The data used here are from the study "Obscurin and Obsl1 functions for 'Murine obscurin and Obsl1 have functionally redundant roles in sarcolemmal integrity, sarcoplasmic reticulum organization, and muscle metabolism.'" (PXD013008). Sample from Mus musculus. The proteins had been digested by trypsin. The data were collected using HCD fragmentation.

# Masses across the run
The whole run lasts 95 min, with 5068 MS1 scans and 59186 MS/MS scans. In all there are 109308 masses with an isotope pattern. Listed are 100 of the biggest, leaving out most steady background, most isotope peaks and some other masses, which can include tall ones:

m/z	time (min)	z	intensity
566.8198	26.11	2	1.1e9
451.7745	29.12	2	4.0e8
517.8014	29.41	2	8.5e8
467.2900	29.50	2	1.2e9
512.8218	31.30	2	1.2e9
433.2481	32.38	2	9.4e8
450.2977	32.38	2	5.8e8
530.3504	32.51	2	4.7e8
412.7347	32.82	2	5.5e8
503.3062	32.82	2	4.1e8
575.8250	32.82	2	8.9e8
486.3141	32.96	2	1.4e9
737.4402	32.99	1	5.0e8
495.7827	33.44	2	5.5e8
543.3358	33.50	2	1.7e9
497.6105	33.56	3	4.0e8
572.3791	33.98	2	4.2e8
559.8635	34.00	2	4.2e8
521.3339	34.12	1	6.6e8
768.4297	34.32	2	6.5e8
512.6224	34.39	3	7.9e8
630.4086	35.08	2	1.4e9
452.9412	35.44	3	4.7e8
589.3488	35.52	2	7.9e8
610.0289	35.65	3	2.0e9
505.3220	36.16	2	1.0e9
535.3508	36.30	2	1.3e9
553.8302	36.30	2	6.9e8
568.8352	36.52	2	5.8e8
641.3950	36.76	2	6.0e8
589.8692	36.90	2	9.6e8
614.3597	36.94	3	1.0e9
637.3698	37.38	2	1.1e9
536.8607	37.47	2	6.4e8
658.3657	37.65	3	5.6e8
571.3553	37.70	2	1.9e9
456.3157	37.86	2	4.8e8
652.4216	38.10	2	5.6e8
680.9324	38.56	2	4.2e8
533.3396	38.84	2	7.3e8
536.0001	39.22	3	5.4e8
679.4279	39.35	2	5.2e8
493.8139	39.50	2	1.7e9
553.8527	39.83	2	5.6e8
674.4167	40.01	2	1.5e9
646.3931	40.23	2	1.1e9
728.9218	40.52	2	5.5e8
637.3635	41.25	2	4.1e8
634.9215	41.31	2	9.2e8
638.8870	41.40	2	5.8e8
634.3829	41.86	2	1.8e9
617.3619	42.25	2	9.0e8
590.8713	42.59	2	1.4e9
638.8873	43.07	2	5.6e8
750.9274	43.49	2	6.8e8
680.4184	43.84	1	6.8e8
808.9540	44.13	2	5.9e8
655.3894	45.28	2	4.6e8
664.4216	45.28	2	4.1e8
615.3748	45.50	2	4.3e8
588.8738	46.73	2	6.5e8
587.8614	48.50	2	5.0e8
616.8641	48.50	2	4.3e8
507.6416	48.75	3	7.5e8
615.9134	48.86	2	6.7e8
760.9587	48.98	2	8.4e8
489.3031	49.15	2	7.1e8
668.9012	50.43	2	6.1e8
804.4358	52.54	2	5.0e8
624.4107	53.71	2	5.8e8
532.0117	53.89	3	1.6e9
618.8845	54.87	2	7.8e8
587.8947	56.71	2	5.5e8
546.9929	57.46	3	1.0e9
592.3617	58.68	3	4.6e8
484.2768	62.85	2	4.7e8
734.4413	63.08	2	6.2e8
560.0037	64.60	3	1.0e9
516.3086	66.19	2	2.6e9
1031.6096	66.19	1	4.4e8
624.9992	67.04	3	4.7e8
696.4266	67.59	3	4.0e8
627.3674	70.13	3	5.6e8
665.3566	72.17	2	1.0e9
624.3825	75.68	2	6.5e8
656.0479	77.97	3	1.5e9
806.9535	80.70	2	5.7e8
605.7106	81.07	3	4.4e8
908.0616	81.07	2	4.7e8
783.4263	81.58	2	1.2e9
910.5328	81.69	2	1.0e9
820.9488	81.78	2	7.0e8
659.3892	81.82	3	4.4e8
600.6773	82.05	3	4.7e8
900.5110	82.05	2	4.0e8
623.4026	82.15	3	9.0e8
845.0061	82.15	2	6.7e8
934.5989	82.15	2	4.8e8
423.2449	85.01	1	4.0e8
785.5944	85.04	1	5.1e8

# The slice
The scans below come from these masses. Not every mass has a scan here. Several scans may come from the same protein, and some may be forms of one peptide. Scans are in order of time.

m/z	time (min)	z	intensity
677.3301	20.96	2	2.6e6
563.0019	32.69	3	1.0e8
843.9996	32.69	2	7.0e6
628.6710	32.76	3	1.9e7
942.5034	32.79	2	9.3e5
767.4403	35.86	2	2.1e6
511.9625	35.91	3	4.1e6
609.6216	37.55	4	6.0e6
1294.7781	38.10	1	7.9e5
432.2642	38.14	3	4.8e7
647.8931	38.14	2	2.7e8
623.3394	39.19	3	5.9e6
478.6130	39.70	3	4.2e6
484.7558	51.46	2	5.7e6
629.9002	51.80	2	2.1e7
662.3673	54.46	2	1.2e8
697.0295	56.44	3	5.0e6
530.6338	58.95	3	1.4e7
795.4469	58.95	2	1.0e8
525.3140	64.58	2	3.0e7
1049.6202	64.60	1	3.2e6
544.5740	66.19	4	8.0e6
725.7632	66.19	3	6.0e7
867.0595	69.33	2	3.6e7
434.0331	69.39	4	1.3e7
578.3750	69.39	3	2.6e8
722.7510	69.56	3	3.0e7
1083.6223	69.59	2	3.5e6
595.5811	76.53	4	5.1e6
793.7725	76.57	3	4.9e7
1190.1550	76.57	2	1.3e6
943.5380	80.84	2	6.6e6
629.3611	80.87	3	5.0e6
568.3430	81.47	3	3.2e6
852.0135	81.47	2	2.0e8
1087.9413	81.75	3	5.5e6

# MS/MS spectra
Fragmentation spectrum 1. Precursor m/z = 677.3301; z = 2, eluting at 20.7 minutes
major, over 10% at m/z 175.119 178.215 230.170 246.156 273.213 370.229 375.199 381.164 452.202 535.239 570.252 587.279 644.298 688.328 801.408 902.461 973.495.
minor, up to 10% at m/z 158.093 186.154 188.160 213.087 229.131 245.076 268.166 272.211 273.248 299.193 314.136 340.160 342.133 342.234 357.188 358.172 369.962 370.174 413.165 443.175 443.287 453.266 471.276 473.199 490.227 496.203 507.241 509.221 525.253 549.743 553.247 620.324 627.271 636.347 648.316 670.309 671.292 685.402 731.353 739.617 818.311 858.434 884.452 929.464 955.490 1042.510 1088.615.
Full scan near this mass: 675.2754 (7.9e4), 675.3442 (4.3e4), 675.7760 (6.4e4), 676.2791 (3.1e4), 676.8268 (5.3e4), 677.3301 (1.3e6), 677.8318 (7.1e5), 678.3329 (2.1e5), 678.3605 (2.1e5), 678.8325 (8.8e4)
Ion assignments: 175.119 -> y_1 +R, 246.156 -> y_2 +A, 375.199 -> y_3 +E, 490.227 -> y_4 +D, 587.279 -> y_5 +P, 688.328 -> y_6 +T, 801.408 -> y_7 +I, 902.461 -> y_8 +T, 973.495 -> y_9 +A, 381.164 -> b_1 +(+229.16)-C(+47.98), 452.202 -> b_2 +A, 553.247 -> b_3 +T, 158.093 -> y_1-NH3, 229.131 -> y_2-NH3, 357.188 -> y_3-H2O, 358.172 -> y_3-NH3, 473.199 -> y_4-NH3, 570.252 -> y_5-NH3, 670.309 -> y_6-H2O, 884.452 -> y_8-H2O, 955.490 -> y_9-H2O, 535.239 -> b_3-H2O, 525.253 -> a_3, 213.087 -> internal PD, 245.076 -> internal DE, 314.136 -> internal TPD, 342.133 -> internal PDE, 413.165 -> internal PDEA, 443.175 -> internal TPDE, 230.170 -> whole tag
Plausible peptides:
* (+229.16)-C(+47.98)ATITPDEAR: 90%

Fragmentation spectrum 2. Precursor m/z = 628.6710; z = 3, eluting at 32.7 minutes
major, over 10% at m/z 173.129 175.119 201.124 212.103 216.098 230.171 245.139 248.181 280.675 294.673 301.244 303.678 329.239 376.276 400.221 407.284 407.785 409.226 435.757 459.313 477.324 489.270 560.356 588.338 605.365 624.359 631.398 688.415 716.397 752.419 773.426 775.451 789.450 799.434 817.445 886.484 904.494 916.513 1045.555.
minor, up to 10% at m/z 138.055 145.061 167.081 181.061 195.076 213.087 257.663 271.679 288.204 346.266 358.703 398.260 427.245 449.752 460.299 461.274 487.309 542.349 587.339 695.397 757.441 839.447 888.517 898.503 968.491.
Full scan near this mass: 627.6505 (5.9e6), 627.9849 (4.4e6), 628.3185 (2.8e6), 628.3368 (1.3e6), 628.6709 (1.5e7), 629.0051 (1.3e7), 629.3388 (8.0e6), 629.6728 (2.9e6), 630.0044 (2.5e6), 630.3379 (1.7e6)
Ion assignments: 376.276 -> y_1 +K(+229.16), 477.324 -> y_2 +T, 624.359 -> y_3 +M(+15.99), 695.397 -> y_4 +A, 752.419 -> y_5 +G, 839.447 -> y_6 +S, 968.491 -> y_7 +E, 329.239 -> b_1 +(+229.16)-V, 489.270 -> b_2 +C(+57.02), 588.338 -> b_3 +V, 716.397 -> b_4 +Q, 817.445 -> b_5 +T, 916.513 -> b_6 +V, 1045.555 -> b_7 +E, 459.313 -> y_2-H2O, 460.299 -> y_2-NH3, 303.678 -> y_3-H2O(2+), 631.398 -> y_4-CH4SO, 688.415 -> y_5-CH4SO, 775.451 -> y_6-CH4SO, 904.494 -> y_7-CH4SO, 799.434 -> b_5-H2O, 898.503 -> b_6-H2O, 301.244 -> a_1, 461.274 -> a_2, 789.450 -> a_5, 888.517 -> a_6, 145.061 -> internal SG, 173.129 -> internal TV-CO, 201.124 -> internal TV, 216.098 -> internal SGA, 230.171 -> whole tag
Plausible peptides:
* (+229.16)-VC(+57.02)VQTVESGAM(+15.99)TK(+229.16): 99%

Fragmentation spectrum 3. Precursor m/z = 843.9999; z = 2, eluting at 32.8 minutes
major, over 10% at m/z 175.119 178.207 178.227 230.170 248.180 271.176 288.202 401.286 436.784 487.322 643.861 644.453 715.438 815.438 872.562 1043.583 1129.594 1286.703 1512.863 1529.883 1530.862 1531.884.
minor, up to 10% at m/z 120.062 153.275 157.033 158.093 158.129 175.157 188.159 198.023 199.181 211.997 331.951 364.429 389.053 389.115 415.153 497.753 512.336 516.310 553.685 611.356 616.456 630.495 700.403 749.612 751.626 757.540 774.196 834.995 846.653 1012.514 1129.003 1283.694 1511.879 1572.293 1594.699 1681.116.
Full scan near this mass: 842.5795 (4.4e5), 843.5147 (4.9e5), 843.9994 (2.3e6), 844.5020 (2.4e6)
Ion assignments: 175.119 -> y_1 +R, 288.202 -> y_2 +I, 401.286 -> y_3 +L, 516.310 -> y_4 +D, 815.438 -> y_7 +GNQ, 644.453 -> b_2 +(+229.16)-GK(+229.16), 757.540 -> b_3 +L, 872.562 -> b_4 +D, 1286.703 -> b_8, 643.861 -> b_8(2+), 700.403 -> b_9(2+) +L, 1512.863 -> b_10 +I, 158.093 -> y_1-NH3, 271.176 -> y_2-NH3, 616.456 -> a_2, 834.995 -> parent-H2O(2+), 230.170 -> whole tag
Plausible peptides:
* (+229.16)-GK(+229.16)LDGNQDLIR: 99%

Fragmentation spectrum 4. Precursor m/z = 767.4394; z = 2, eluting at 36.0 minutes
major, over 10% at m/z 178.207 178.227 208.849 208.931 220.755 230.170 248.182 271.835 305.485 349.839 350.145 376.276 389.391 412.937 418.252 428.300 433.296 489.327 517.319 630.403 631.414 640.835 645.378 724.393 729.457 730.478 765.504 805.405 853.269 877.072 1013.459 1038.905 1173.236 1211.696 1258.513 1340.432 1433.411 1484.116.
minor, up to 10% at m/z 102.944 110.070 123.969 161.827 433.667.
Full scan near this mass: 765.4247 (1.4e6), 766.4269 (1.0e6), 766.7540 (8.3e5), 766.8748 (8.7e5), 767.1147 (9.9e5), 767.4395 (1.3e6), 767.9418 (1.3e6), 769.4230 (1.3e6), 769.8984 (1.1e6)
Ion assignments: 376.276 -> y_1 +K(+229.16), 433.296 -> y_2 +G, 645.378 -> y_4 +PD, 805.405 -> y_5 +C(+57.02), 418.252 -> b_2 +(+229.16)-TS, 517.319 -> b_3 +V, 630.403 -> b_4 +L, 489.327 -> a_3, 230.170 -> whole tag
Plausible peptides:
* (+229.16)-TSVLVC(+57.02)PDGK(+229.16): 99%

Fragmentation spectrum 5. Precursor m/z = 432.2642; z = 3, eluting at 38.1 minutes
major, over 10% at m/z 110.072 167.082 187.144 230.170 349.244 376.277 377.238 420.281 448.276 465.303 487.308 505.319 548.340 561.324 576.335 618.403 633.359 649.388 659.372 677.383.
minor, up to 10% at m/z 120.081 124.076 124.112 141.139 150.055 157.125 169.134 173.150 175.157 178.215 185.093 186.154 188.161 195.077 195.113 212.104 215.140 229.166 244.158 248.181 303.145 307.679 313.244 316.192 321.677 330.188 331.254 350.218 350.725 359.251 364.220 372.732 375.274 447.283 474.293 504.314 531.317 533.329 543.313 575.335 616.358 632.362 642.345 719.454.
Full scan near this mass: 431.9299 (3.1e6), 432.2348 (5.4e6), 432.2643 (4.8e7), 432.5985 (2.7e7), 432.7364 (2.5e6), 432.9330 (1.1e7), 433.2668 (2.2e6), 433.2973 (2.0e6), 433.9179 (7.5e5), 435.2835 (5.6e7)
Ion assignments: 376.277 -> y_1 +K(+229.16), 505.319 -> y_2 +E, 618.403 -> y_3 +L, 719.454 -> y_4 +T, 377.238 -> b_1 +(+229.16)-F, 448.276 -> b_2 +A, 576.335 -> b_3 +Q, 677.383 -> b_4 +T, 359.251 -> y_1-NH3, 487.308 -> y_2-H2O, 244.158 -> y_2-H2O(2+), 659.372 -> b_4-H2O, 349.244 -> a_1, 420.281 -> a_2, 548.340 -> a_3, 649.388 -> a_4, 187.144 -> internal TL-CO, 215.140 -> internal TL, 120.081 -> immonium F, 230.170 -> whole tag
Plausible peptides:
* (+229.16)-FAQTLEK(+229.16): 99%

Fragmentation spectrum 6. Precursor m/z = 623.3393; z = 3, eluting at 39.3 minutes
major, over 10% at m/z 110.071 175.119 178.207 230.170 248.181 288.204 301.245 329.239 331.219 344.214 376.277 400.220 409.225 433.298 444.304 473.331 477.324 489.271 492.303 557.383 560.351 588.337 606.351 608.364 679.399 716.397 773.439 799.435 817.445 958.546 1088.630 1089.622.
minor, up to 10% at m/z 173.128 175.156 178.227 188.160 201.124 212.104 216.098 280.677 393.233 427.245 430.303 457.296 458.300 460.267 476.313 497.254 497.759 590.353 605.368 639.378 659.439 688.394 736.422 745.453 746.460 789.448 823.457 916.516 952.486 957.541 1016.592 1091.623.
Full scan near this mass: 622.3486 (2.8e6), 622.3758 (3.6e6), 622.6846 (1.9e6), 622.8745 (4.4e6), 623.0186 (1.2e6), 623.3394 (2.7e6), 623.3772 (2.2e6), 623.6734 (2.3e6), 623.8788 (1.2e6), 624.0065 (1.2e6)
Compared with scan 2, this peptide measures about 16.00 Da lighter. The peaks in common include that scan's b_1, b_2, b_3, b_4, b_5, b_6, y_1 and y_2. Moved by the same mass: scan 2's y_3 to 608.364, y_4 to 679.399, y_5 to 736.422, y_6 to 823.457, y_7 to 952.486.
Ion assignments: 376.277 -> y_1 +K(+229.16), 477.324 -> y_2 +T, 608.364 -> y_3 +M, 679.399 -> y_4 +A, 736.422 -> y_5 +G, 823.457 -> y_6 +S, 952.486 -> y_7 +E, 329.239 -> b_1 +(+229.16)-V, 489.271 -> b_2 +C(+57.02), 588.337 -> b_3 +V, 716.397 -> b_4 +Q, 817.445 -> b_5 +T, 916.516 -> b_6 +V, 590.353 -> y_3-H2O, 799.435 -> b_5-H2O, 301.245 -> a_1, 560.351 -> a_3, 789.448 -> a_5, 216.098 -> internal SGA, 230.170 -> whole tag
Plausible peptides:
* (+229.16)-VC(+57.02)VQTVESGAMTK(+229.16): 99%

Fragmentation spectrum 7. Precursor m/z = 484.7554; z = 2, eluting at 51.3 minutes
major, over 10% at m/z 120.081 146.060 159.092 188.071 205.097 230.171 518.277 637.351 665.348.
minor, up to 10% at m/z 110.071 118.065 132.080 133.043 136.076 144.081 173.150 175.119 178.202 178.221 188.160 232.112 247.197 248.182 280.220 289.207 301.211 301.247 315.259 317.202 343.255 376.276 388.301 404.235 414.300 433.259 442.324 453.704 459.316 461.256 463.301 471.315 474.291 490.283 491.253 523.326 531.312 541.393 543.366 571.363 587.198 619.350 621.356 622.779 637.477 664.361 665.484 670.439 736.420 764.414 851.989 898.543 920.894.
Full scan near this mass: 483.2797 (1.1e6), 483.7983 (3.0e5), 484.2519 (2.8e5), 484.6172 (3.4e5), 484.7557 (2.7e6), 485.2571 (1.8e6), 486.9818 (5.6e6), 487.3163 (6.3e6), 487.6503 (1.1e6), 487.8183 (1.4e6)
Ion assignments: 205.097 -> y_1 +W, 317.202 -> b_1 +(+229.16)-S, 404.235 -> b_2 +S, 461.256 -> b_3 +G, 518.277 -> b_4 +G, 665.348 -> b_5 +F, 764.414 -> b_6 +V, 289.207 -> a_1, 433.259 -> a_3, 490.283 -> a_4, 637.351 -> a_5, 736.420 -> a_6, 120.081 -> immonium F, 159.092 -> immonium W, 230.171 -> whole tag
Plausible peptides:
* (+229.16)-SSGGFVW: 98%

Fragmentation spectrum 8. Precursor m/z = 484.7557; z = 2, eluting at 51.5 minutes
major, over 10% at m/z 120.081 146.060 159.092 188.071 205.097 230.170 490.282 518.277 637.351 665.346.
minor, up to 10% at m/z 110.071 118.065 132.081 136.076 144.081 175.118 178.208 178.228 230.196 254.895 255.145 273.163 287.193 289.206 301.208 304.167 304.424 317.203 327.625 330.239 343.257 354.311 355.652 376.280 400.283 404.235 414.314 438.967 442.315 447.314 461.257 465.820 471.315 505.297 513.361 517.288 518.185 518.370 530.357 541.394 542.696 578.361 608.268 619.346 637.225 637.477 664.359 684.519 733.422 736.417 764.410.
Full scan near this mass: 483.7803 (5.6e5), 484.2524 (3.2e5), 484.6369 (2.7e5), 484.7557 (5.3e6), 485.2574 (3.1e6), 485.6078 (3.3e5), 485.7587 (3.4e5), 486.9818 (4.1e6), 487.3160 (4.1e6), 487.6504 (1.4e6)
The same precursor as scan 7 and at about the same time. Recurring here: that scan's b_1, b_2, b_3, b_4, b_5, b_6 and y_1.
Ion assignments: 205.097 -> y_1 +W, 304.167 -> y_2 +V, 317.203 -> b_1 +(+229.16)-S, 404.235 -> b_2 +S, 461.257 -> b_3 +G, 518.277 -> b_4 +G, 665.346 -> b_5 +F, 764.410 -> b_6 +V, 289.206 -> a_1, 490.282 -> a_4, 637.351 -> a_5, 736.417 -> a_6, 120.081 -> immonium F, 159.092 -> immonium W, 230.170 -> whole tag
Plausible peptides:
* (+229.16)-SSGGFVW: 98%

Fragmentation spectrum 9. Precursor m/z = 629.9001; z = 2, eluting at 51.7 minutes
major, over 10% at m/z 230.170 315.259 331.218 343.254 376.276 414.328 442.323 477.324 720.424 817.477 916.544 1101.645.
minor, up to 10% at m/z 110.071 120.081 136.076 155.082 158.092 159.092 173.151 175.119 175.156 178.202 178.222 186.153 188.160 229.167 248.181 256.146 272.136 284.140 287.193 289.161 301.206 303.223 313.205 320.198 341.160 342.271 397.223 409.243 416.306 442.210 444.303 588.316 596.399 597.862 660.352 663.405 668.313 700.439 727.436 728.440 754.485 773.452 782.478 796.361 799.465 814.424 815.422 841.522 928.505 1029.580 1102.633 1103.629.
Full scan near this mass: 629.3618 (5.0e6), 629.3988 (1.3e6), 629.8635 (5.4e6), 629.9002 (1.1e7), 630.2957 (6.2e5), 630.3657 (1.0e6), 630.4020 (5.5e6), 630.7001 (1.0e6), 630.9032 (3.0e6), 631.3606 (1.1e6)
Ion assignments: 376.276 -> y_1 +K(+229.16), 477.324 -> y_2 +T, 663.405 -> y_3 +W, 720.424 -> y_4 +G, 817.477 -> y_5 +P, 409.243 -> y_5(2+), 916.544 -> y_6 +V, 343.254 -> b_1 +(+229.16)-L, 442.323 -> b_2 +V, 596.399 -> b_4 +PG, 782.478 -> b_5 +W, 799.465 -> y_5-H2O, 315.259 -> a_1, 414.328 -> a_2, 754.485 -> a_5, 155.082 -> internal PG, 341.160 -> internal PGW, 442.210 -> internal PGWT, 159.092 -> immonium W, 230.170 -> whole tag
Plausible peptides:
* (+229.16)-LVPGWTK(+229.16): 99%

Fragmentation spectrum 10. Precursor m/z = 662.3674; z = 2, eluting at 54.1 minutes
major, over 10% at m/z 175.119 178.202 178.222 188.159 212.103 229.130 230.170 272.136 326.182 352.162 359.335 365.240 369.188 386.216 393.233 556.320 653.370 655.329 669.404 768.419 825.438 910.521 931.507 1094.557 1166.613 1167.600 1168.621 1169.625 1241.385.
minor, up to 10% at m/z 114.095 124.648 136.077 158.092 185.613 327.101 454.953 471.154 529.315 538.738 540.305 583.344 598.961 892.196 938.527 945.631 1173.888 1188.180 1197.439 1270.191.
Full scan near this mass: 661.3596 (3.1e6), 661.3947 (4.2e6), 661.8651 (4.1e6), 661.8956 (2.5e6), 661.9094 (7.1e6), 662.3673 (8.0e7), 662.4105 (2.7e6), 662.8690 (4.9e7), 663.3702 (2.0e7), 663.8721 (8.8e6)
Ion assignments: 175.119 -> y_1 +R, 386.216 -> y_3 +PN, 556.320 -> y_5 +GL, 669.404 -> y_6 +L, 931.507 -> y_8 +FD, 393.233 -> b_1 +(+229.16)-Y, 540.305 -> b_2 +F, 655.329 -> b_3 +D, 768.419 -> b_4 +L, 825.438 -> b_5 +G, 938.527 -> b_6 +L, 158.092 -> y_1-NH3, 272.136 -> y_2-NH3, 369.188 -> y_3-NH3, 365.240 -> a_1, 910.521 -> a_6, 653.370 -> parent-H2O(2+), 212.103 -> internal PN, 136.077 -> immonium Y, 230.170 -> whole tag
Plausible peptides:
* (+229.16)-YFDLGLPNR: 99%

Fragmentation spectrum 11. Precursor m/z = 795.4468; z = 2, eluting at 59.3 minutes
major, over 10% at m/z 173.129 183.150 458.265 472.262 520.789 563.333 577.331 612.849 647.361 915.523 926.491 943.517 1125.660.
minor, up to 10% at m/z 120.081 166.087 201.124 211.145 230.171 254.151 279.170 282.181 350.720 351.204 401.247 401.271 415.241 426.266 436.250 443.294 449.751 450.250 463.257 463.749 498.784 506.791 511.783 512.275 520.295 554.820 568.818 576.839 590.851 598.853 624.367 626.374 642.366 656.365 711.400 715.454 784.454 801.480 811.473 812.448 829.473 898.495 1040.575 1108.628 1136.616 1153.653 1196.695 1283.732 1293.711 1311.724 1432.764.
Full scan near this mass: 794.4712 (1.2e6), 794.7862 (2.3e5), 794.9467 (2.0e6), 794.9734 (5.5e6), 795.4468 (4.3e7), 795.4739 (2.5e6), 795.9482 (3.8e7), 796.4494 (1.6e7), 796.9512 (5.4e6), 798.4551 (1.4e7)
Ion assignments: 166.087 -> y_1 +F, 279.170 -> y_2 +I, 443.294 -> b_2 +(+229.16)-GR, 829.473 -> b_6, 415.241 -> b_6(2+), 943.517 -> b_7 +N, 472.262 -> b_7(2+), 1040.575 -> b_8 +P, 520.789 -> b_8(2+), 1153.653 -> b_9 +I, 577.331 -> b_9(2+), 612.849 -> b_10(2+) +A, 1311.724 -> b_11 +S, 656.365 -> b_11(2+), 426.266 -> b_2-NH3, 624.367 -> b_4-NH3, 711.400 -> b_5-NH3, 812.448 -> b_6-NH3, 926.491 -> b_7-NH3, 463.257 -> b_7-H2O(2+), 463.749 -> b_7-NH3(2+), 511.783 -> b_8-H2O(2+), 512.275 -> b_8-NH3(2+), 568.818 -> b_9-NH3(2+), 1293.711 -> b_11-H2O, 647.361 -> b_11-H2O(2+), 801.480 -> a_6, 915.523 -> a_7, 1125.660 -> a_9, 1283.732 -> a_11, 173.129 -> internal SI-CO, 183.150 -> internal PI-CO, 201.124 -> internal SI, 211.145 -> internal PI, 282.181 -> internal PIA, 120.081 -> immonium F, 230.171 -> whole tag
Plausible peptides:
* (+229.16)-GRPTSTNPIASIF: 99%

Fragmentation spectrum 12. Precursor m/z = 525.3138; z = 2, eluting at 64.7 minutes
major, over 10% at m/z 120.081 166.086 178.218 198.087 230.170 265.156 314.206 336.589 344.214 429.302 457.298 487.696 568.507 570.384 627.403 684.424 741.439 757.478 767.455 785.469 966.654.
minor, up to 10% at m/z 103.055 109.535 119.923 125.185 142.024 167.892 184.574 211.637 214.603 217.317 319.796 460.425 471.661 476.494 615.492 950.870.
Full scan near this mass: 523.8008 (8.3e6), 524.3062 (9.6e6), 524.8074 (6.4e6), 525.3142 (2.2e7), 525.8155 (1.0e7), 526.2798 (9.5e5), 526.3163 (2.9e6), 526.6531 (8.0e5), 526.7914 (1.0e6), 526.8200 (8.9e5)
Ion assignments: 166.086 -> y_1 +F, 265.156 -> y_2 +V, 344.214 -> b_1 +(+229.16)-N, 457.298 -> b_2 +I, 570.384 -> b_3 +L, 627.403 -> b_4 +G, 684.424 -> b_5 +G, 785.469 -> b_6 +T, 767.455 -> b_6-H2O, 429.302 -> a_2, 757.478 -> a_6, 120.081 -> immonium F, 230.170 -> whole tag
Plausible peptides:
* (+229.16)-NILGGTVF: 99%

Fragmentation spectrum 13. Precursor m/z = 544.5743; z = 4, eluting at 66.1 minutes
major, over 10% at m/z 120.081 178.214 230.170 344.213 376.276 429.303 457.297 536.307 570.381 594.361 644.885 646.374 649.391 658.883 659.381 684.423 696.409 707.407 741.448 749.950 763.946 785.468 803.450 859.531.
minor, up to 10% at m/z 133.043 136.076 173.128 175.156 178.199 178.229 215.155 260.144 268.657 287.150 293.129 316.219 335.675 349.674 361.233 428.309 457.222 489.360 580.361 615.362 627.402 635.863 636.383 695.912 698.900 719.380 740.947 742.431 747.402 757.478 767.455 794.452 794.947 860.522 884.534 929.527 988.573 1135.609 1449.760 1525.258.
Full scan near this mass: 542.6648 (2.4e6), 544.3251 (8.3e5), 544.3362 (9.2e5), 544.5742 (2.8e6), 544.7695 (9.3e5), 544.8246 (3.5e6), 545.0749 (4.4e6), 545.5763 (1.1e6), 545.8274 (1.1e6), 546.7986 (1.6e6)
Compared with scan 12, this peptide measures about 1125.66 Da heavier. The peaks in common include that scan's b_1, b_2, b_3, b_4, b_5 and b_6.
Ion assignments: 376.276 -> y_1 +K(+229.16), 536.307 -> y_2 +C(+57.02), 268.657 -> y_2(2+), 649.391 -> y_3 +I, 859.531 -> y_5 +PI, 988.573 -> y_6 +E, 646.374 -> y_8(2+) +FR, 695.912 -> y_9(2+) +V, 803.450 -> y_12(2+) +GGT, 344.213 -> b_1 +(+229.16)-N, 457.297 -> b_2 +I, 570.381 -> b_3 +L, 627.402 -> b_4 +G, 684.423 -> b_5 +G, 785.468 -> b_6 +T, 884.534 -> b_7 +V, 594.361 -> b_9(2+) +FR, 658.883 -> b_10(2+) +E, 707.407 -> b_11(2+) +P, 763.946 -> b_12(2+) +I, 260.144 -> y_2-NH3(2+), 794.452 -> y_12-H2O(2+), 794.947 -> y_12-NH3(2+), 767.455 -> b_6-H2O, 698.900 -> b_11-NH3(2+), 316.219 -> a_1, 429.303 -> a_2, 757.478 -> a_6, 120.081 -> immonium F, 133.043 -> immonium C(cam), 230.170 -> whole tag, 659.381 -> b_10(2+) 13C, 696.409 -> y_9(2+) 13C
Plausible peptides:
* (+229.16)-NILGGTVFREPIIC(+57.02)K(+229.16): 99%

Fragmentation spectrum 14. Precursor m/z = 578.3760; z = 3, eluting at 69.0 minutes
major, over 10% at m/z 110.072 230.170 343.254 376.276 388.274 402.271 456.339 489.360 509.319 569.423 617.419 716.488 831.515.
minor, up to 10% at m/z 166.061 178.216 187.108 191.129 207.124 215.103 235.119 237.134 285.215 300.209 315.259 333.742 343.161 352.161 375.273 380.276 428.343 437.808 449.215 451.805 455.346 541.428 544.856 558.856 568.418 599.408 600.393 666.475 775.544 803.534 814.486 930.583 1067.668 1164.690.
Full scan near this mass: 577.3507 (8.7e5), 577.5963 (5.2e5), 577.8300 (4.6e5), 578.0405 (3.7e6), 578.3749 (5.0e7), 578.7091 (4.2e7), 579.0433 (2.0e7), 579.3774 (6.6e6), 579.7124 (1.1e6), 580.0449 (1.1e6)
Ion assignments: 376.276 -> y_1 +K(+229.16), 489.360 -> y_2 +L, 617.419 -> y_3 +Q, 716.488 -> y_4 +V, 831.515 -> y_5 +D, 930.583 -> y_6 +V, 1164.690 -> y_8 +PH, 343.254 -> b_1 +(+229.16)-L, 456.339 -> b_2 +I, 569.423 -> b_3 +L, 666.475 -> b_4 +P, 803.534 -> b_5 +H, 402.271 -> b_5(2+), 451.805 -> b_6(2+) +V, 509.319 -> b_7(2+) +D, 558.856 -> b_8(2+) +V, 599.408 -> y_3-H2O, 600.393 -> y_3-NH3, 814.486 -> y_5-NH3, 315.259 -> a_1, 428.343 -> a_2, 541.428 -> a_3, 775.544 -> a_5, 187.108 -> internal VD-CO, 207.124 -> internal PH-CO, 215.103 -> internal VD, 235.119 -> internal PH, 237.134 -> internal HV, 343.161 -> internal DVQ, 352.161 -> internal HVD, 449.215 -> internal PHVD, 110.072 -> immonium H, 230.170 -> whole tag
Plausible peptides:
* (+229.16)-LILPHVDVQLK(+229.16): 99%

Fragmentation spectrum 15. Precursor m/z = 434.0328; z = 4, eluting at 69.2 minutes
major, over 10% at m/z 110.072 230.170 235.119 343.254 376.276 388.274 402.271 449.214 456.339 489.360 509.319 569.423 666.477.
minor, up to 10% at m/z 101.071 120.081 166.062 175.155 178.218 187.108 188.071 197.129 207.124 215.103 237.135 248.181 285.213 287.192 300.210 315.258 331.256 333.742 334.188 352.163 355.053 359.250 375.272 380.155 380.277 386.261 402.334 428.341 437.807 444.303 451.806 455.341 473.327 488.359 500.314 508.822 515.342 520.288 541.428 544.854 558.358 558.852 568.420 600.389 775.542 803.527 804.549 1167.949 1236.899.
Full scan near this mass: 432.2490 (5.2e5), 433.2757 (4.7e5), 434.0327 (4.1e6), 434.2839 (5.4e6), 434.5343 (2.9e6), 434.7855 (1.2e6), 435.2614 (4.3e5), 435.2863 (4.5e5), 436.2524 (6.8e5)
The same neutral mass as scan 14, in a different charge state and at about the same time. The peaks in common include scan 14's b_4, b_5, b_5(2+), b_6(2+), b_7(2+), b_8(2+), y_1 and y_2.
Ion assignments: 376.276 -> y_1 +K(+229.16), 489.360 -> y_2 +L, 343.254 -> b_1 +(+229.16)-L, 456.339 -> b_2 +I, 569.423 -> b_3 +L, 666.477 -> b_4 +P, 803.527 -> b_5 +H, 402.271 -> b_5(2+), 451.806 -> b_6(2+) +V, 509.319 -> b_7(2+) +D, 558.852 -> b_8(2+) +V, 359.250 -> y_1-NH3, 600.389 -> y_3-NH3, 500.314 -> b_7-H2O(2+), 315.258 -> a_1, 428.341 -> a_2, 541.428 -> a_3, 775.542 -> a_5, 187.108 -> internal VD-CO, 207.124 -> internal PH-CO, 215.103 -> internal VD, 235.119 -> internal PH, 237.135 -> internal HV, 334.188 -> internal PHV, 352.163 -> internal HVD, 449.214 -> internal PHVD, 101.071 -> immonium Q, 110.072 -> immonium H, 230.170 -> whole tag
Plausible peptides:
* (+229.16)-LILPHVDVQLK(+229.16): 99%

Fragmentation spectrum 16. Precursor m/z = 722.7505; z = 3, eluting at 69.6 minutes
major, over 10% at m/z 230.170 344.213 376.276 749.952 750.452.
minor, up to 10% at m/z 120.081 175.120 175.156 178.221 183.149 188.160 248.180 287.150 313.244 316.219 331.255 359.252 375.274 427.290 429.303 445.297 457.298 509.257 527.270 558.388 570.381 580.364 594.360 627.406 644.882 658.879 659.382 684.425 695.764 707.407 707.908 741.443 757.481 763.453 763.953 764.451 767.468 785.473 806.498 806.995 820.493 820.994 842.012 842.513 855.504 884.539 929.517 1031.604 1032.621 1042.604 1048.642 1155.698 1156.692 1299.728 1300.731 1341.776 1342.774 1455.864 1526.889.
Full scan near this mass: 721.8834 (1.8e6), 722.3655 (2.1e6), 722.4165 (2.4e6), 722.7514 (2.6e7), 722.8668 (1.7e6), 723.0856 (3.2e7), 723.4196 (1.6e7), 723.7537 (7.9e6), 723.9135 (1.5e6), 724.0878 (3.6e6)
Against scan 13, the neutral mass is about 9.04 Da lighter. Recurring here: that scan's b_5, b_6, b_7, b_9(2+), b_10(2+), b_11(2+), b_12(2+) and y_1. Moved by the same mass: scan 13's y_2 to 527.270.
Ion assignments: 376.276 -> y_1 +K(+229.16), 527.270 -> y_2 +C(+47.98), 344.213 -> b_1 +(+229.16)-N, 457.298 -> b_2 +I, 570.381 -> b_3 +L, 627.406 -> b_4 +G, 684.425 -> b_5 +G, 785.473 -> b_6 +T, 884.539 -> b_7 +V, 1031.604 -> b_8 +F, 594.360 -> b_9(2+) +R, 658.879 -> b_10(2+) +E, 707.407 -> b_11(2+) +P, 1526.889 -> b_12 +I, 763.953 -> b_12(2+), 820.493 -> b_13(2+) +I, 359.252 -> y_1-NH3, 509.257 -> y_2-H2O, 767.468 -> b_6-H2O, 1299.728 -> b_10-NH3, 316.219 -> a_1, 429.303 -> a_2, 757.481 -> a_6, 120.081 -> immonium F, 230.170 -> whole tag, 659.382 -> b_10(2+) 13C, 707.908 -> b_11(2+) 13C, 764.451 -> b_12(2+) 13C, 820.994 -> b_13(2+) 13C, 1300.731 -> b_10-NH3 13C
Plausible peptides:
* (+229.16)-NILGGTVFREPIIC(+47.98)K(+229.16): 90%

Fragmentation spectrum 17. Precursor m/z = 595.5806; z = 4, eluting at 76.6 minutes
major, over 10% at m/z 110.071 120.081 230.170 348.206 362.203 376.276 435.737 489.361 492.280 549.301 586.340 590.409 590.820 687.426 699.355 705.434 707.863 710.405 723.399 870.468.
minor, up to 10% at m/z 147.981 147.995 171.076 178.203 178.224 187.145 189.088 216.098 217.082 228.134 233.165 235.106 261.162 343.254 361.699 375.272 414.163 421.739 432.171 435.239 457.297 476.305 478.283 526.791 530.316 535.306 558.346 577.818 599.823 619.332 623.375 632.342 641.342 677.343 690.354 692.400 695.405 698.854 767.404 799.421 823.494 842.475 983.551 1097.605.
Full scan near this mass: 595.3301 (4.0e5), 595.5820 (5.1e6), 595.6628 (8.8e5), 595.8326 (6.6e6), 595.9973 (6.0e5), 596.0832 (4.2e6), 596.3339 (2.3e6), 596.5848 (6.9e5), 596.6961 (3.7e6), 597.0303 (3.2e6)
Ion assignments: 376.276 -> y_1 +K(+229.16), 489.361 -> y_2 +I, 590.409 -> y_3 +T, 705.434 -> y_4 +D, 343.254 -> b_1 +(+229.16)-L, 457.297 -> b_2 +N, 586.340 -> b_3 +E, 723.399 -> b_4 +H, 362.203 -> b_4(2+), 870.468 -> b_5 +F, 435.737 -> b_5(2+), 983.551 -> b_6 +L, 492.280 -> b_6(2+), 1097.605 -> b_7 +N, 549.301 -> b_7(2+), 599.823 -> b_8(2+) +T, 707.863 -> b_10(2+) +TD, 687.426 -> y_4-H2O, 590.820 -> b_8-H2O(2+), 641.342 -> b_9-H2O(2+), 698.854 -> b_10-H2O(2+), 699.355 -> b_10-NH3(2+), 558.346 -> a_3, 695.405 -> a_4, 842.475 -> a_5, 189.088 -> internal TD-CO, 216.098 -> internal NT, 217.082 -> internal TD, 228.134 -> internal LN, 233.165 -> internal FL-CO, 261.162 -> internal FL, 432.171 -> internal NTTD, 110.071 -> immonium H, 120.081 -> immonium F, 230.170 -> whole tag
Plausible peptides:
* (+229.16)-LNEHFLNTTDFLDTIK(+229.16): 99%

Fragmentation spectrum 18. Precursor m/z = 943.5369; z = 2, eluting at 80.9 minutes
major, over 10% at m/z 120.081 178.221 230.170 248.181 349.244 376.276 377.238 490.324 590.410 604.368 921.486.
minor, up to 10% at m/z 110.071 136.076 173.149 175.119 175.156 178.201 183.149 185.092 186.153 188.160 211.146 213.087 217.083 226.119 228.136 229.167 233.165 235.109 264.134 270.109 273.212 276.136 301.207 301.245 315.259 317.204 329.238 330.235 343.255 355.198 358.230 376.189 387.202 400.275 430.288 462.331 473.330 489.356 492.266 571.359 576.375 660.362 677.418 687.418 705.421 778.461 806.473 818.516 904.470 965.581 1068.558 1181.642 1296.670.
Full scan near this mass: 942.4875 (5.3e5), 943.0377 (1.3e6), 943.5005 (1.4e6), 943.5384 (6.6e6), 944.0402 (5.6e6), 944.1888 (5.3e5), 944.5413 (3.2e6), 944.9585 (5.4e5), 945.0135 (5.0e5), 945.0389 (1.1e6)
Compared with scan 17, this peptide measures about 493.23 Da lighter. Recurring here: scan 17's y_1, y_2 and y_3. Shifted by that mass: scan 17's b_5 to 377.238 (b_1 here), b_6 to 490.324 (b_2 here), b_7 to 604.368 (b_3 here).
Ion assignments: 376.276 -> y_1 +K(+229.16), 489.356 -> y_2 +I, 590.410 -> y_3 +T, 818.516 -> y_5 +LD, 965.581 -> y_6 +F, 377.238 -> b_1 +(+229.16)-F, 490.324 -> b_2 +L, 604.368 -> b_3 +N, 705.421 -> b_4 +T, 806.473 -> b_5 +T, 921.486 -> b_6 +D, 1068.558 -> b_7 +F, 1181.642 -> b_8 +L, 1296.670 -> b_9 +D, 687.418 -> y_4-H2O, 904.470 -> b_6-NH3, 349.244 -> a_1, 462.331 -> a_2, 576.375 -> a_3, 677.418 -> a_4, 217.083 -> internal TD, 228.136 -> internal LN, 376.189 -> internal DFL, 120.081 -> immonium F, 230.170 -> whole tag
Plausible peptides:
* (+229.16)-FLNTTDFLDTIK(+229.16): 99%

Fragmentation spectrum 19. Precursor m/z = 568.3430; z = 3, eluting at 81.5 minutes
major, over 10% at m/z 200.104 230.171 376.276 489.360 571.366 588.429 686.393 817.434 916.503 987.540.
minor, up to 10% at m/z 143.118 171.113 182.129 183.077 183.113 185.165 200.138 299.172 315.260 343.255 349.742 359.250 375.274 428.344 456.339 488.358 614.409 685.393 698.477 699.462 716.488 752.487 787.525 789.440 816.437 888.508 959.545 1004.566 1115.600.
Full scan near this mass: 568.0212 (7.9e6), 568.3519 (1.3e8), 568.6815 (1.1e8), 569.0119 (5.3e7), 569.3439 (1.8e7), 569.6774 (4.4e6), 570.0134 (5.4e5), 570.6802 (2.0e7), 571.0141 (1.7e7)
Ion assignments: 376.276 -> y_1 +K(+229.16), 489.360 -> y_2 +L, 588.429 -> y_3 +V, 716.488 -> y_4 +Q, 787.525 -> y_5 +A, 343.255 -> b_1 +(+229.16)-L, 456.339 -> b_2 +I, 571.366 -> b_3 +D, 686.393 -> b_4 +D, 817.434 -> b_5 +M, 916.503 -> b_6 +V, 987.540 -> b_7 +A, 1115.600 -> b_8 +Q, 359.250 -> y_1-NH3, 698.477 -> y_4-H2O, 699.462 -> y_4-NH3, 315.260 -> a_1, 428.344 -> a_2, 789.440 -> a_5, 888.508 -> a_6, 959.545 -> a_7, 143.118 -> internal VA-CO, 171.113 -> internal VA, 200.104 -> internal AQ, 299.172 -> internal VAQ, 230.171 -> whole tag
Plausible peptides:
* (+229.16)-LIDDMVAQVLK(+229.16): 99%

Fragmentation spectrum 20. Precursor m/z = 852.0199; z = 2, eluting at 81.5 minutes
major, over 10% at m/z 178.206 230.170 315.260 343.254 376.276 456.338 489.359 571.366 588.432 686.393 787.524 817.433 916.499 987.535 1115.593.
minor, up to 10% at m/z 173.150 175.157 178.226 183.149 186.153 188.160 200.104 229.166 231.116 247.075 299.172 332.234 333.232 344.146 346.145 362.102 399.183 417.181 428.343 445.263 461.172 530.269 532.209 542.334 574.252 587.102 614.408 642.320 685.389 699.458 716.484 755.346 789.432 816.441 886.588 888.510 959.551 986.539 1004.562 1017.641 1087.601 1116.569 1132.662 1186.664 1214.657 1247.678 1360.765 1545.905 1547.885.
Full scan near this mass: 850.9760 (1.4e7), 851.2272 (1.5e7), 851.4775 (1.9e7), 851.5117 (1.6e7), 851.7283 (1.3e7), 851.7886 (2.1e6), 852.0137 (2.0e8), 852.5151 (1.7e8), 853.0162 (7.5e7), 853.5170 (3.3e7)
The same neutral mass as scan 19, in a different charge state and at about the same time. The peaks in common include that scan's b_6, b_7, b_8, y_1, y_2, y_3, y_4 and y_5.
Ion assignments: 376.276 -> y_1 +K(+229.16), 489.359 -> y_2 +L, 588.432 -> y_3 +V, 716.484 -> y_4 +Q, 787.524 -> y_5 +A, 886.588 -> y_6 +V, 1017.641 -> y_7 +M, 1132.662 -> y_8 +D, 1247.678 -> y_9 +D, 1360.765 -> y_10 +I, 343.254 -> b_1 +(+229.16)-L, 456.338 -> b_2 +I, 571.366 -> b_3 +D, 686.393 -> b_4 +D, 817.433 -> b_5 +M, 916.499 -> b_6 +V, 987.535 -> b_7 +A, 1115.593 -> b_8 +Q, 1214.657 -> b_9 +V, 699.458 -> y_4-NH3, 315.260 -> a_1, 428.343 -> a_2, 888.510 -> a_6, 1087.601 -> a_8, 1186.664 -> a_9, 200.104 -> internal AQ, 231.116 -> internal MV, 247.075 -> internal DM, 299.172 -> internal VAQ, 344.146 -> internal IDD, 346.145 -> internal DMV, 362.102 -> internal DDM, 417.181 -> internal DMVA, 461.172 -> internal DDMV, 230.170 -> whole tag
Plausible peptides:
* (+229.16)-LIDDMVAQVLK(+229.16): 90%

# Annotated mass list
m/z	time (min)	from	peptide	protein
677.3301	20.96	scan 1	(+229.16)-C(+47.98)ATITPDEAR	Idh2
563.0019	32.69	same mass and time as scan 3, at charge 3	(+229.16)-GK(+229.16)LDGNQDLIR	Idh2
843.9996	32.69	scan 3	(+229.16)-GK(+229.16)LDGNQDLIR	Idh2
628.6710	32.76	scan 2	(+229.16)-VC(+57.02)VQTVESGAM(+15.99)TK(+229.16)	Idh2
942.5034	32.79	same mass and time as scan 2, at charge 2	(+229.16)-VC(+57.02)VQTVESGAM(+15.99)TK(+229.16)	Idh2
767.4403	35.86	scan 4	(+229.16)-TSVLVC(+57.02)PDGK(+229.16)	Idh2
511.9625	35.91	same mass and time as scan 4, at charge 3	(+229.16)-TSVLVC(+57.02)PDGK(+229.16)	Idh2
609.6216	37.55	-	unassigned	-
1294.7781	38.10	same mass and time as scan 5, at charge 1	(+229.16)-FAQTLEK(+229.16)	Idh2
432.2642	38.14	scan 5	(+229.16)-FAQTLEK(+229.16)	Idh2
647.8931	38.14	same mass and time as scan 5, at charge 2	(+229.16)-FAQTLEK(+229.16)	Idh2
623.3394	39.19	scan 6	(+229.16)-VC(+57.02)VQTVESGAMTK(+229.16)	Idh2
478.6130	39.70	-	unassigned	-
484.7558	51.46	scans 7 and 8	(+229.16)-SSGGFVW	Idh2
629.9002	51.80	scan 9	(+229.16)-LVPGWTK(+229.16)	Idh2
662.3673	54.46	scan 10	(+229.16)-YFDLGLPNR	Idh2
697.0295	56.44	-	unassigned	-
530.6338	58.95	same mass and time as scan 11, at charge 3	(+229.16)-GRPTSTNPIASIF	Idh2
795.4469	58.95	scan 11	(+229.16)-GRPTSTNPIASIF	Idh2
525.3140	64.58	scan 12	(+229.16)-NILGGTVF	Idh2 (or a close relative)
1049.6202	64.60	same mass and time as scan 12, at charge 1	(+229.16)-NILGGTVF	Idh2 (or a close relative)
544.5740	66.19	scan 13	(+229.16)-NILGGTVFREPIIC(+57.02)K(+229.16)	Idh2
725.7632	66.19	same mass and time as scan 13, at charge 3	(+229.16)-NILGGTVFREPIIC(+57.02)K(+229.16)	Idh2
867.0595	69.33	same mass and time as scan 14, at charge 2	(+229.16)-LILPHVDVQLK(+229.16)	Idh2
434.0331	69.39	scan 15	(+229.16)-LILPHVDVQLK(+229.16)	Idh2
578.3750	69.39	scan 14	(+229.16)-LILPHVDVQLK(+229.16)	Idh2
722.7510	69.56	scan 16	(+229.16)-NILGGTVFREPIIC(+47.98)K(+229.16)	Idh2
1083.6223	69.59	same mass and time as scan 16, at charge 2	(+229.16)-NILGGTVFREPIIC(+47.98)K(+229.16)	Idh2
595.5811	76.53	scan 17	(+229.16)-LNEHFLNTTDFLDTIK(+229.16)	Idh2
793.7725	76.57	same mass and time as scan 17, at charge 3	(+229.16)-LNEHFLNTTDFLDTIK(+229.16)	Idh2
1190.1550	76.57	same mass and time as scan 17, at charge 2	(+229.16)-LNEHFLNTTDFLDTIK(+229.16)	Idh2
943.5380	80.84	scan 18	(+229.16)-FLNTTDFLDTIK(+229.16)	Idh2
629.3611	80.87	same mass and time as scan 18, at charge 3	(+229.16)-FLNTTDFLDTIK(+229.16)	Idh2
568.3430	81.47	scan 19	(+229.16)-LIDDMVAQVLK(+229.16)	Idh2
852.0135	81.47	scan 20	(+229.16)-LIDDMVAQVLK(+229.16)	Idh2
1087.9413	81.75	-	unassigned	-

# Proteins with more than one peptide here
- Scans 1, 2, 3, 4, 5, 6, 7, 8, 9, 10, 11, 12, 13, 14, 15, 16, 17, 18, 19 and 20: 15 peptides of Isocitrate dehydrogenase [NADP], mitochondrial (Idh2, P54071). These scans cover residues 70-89, 113-122, 141-155, 160-166, 289-306, 331-340, 361-373, 383-413 and 427-442 of its 452 residues. 1 of the peptides could also come from a close relative.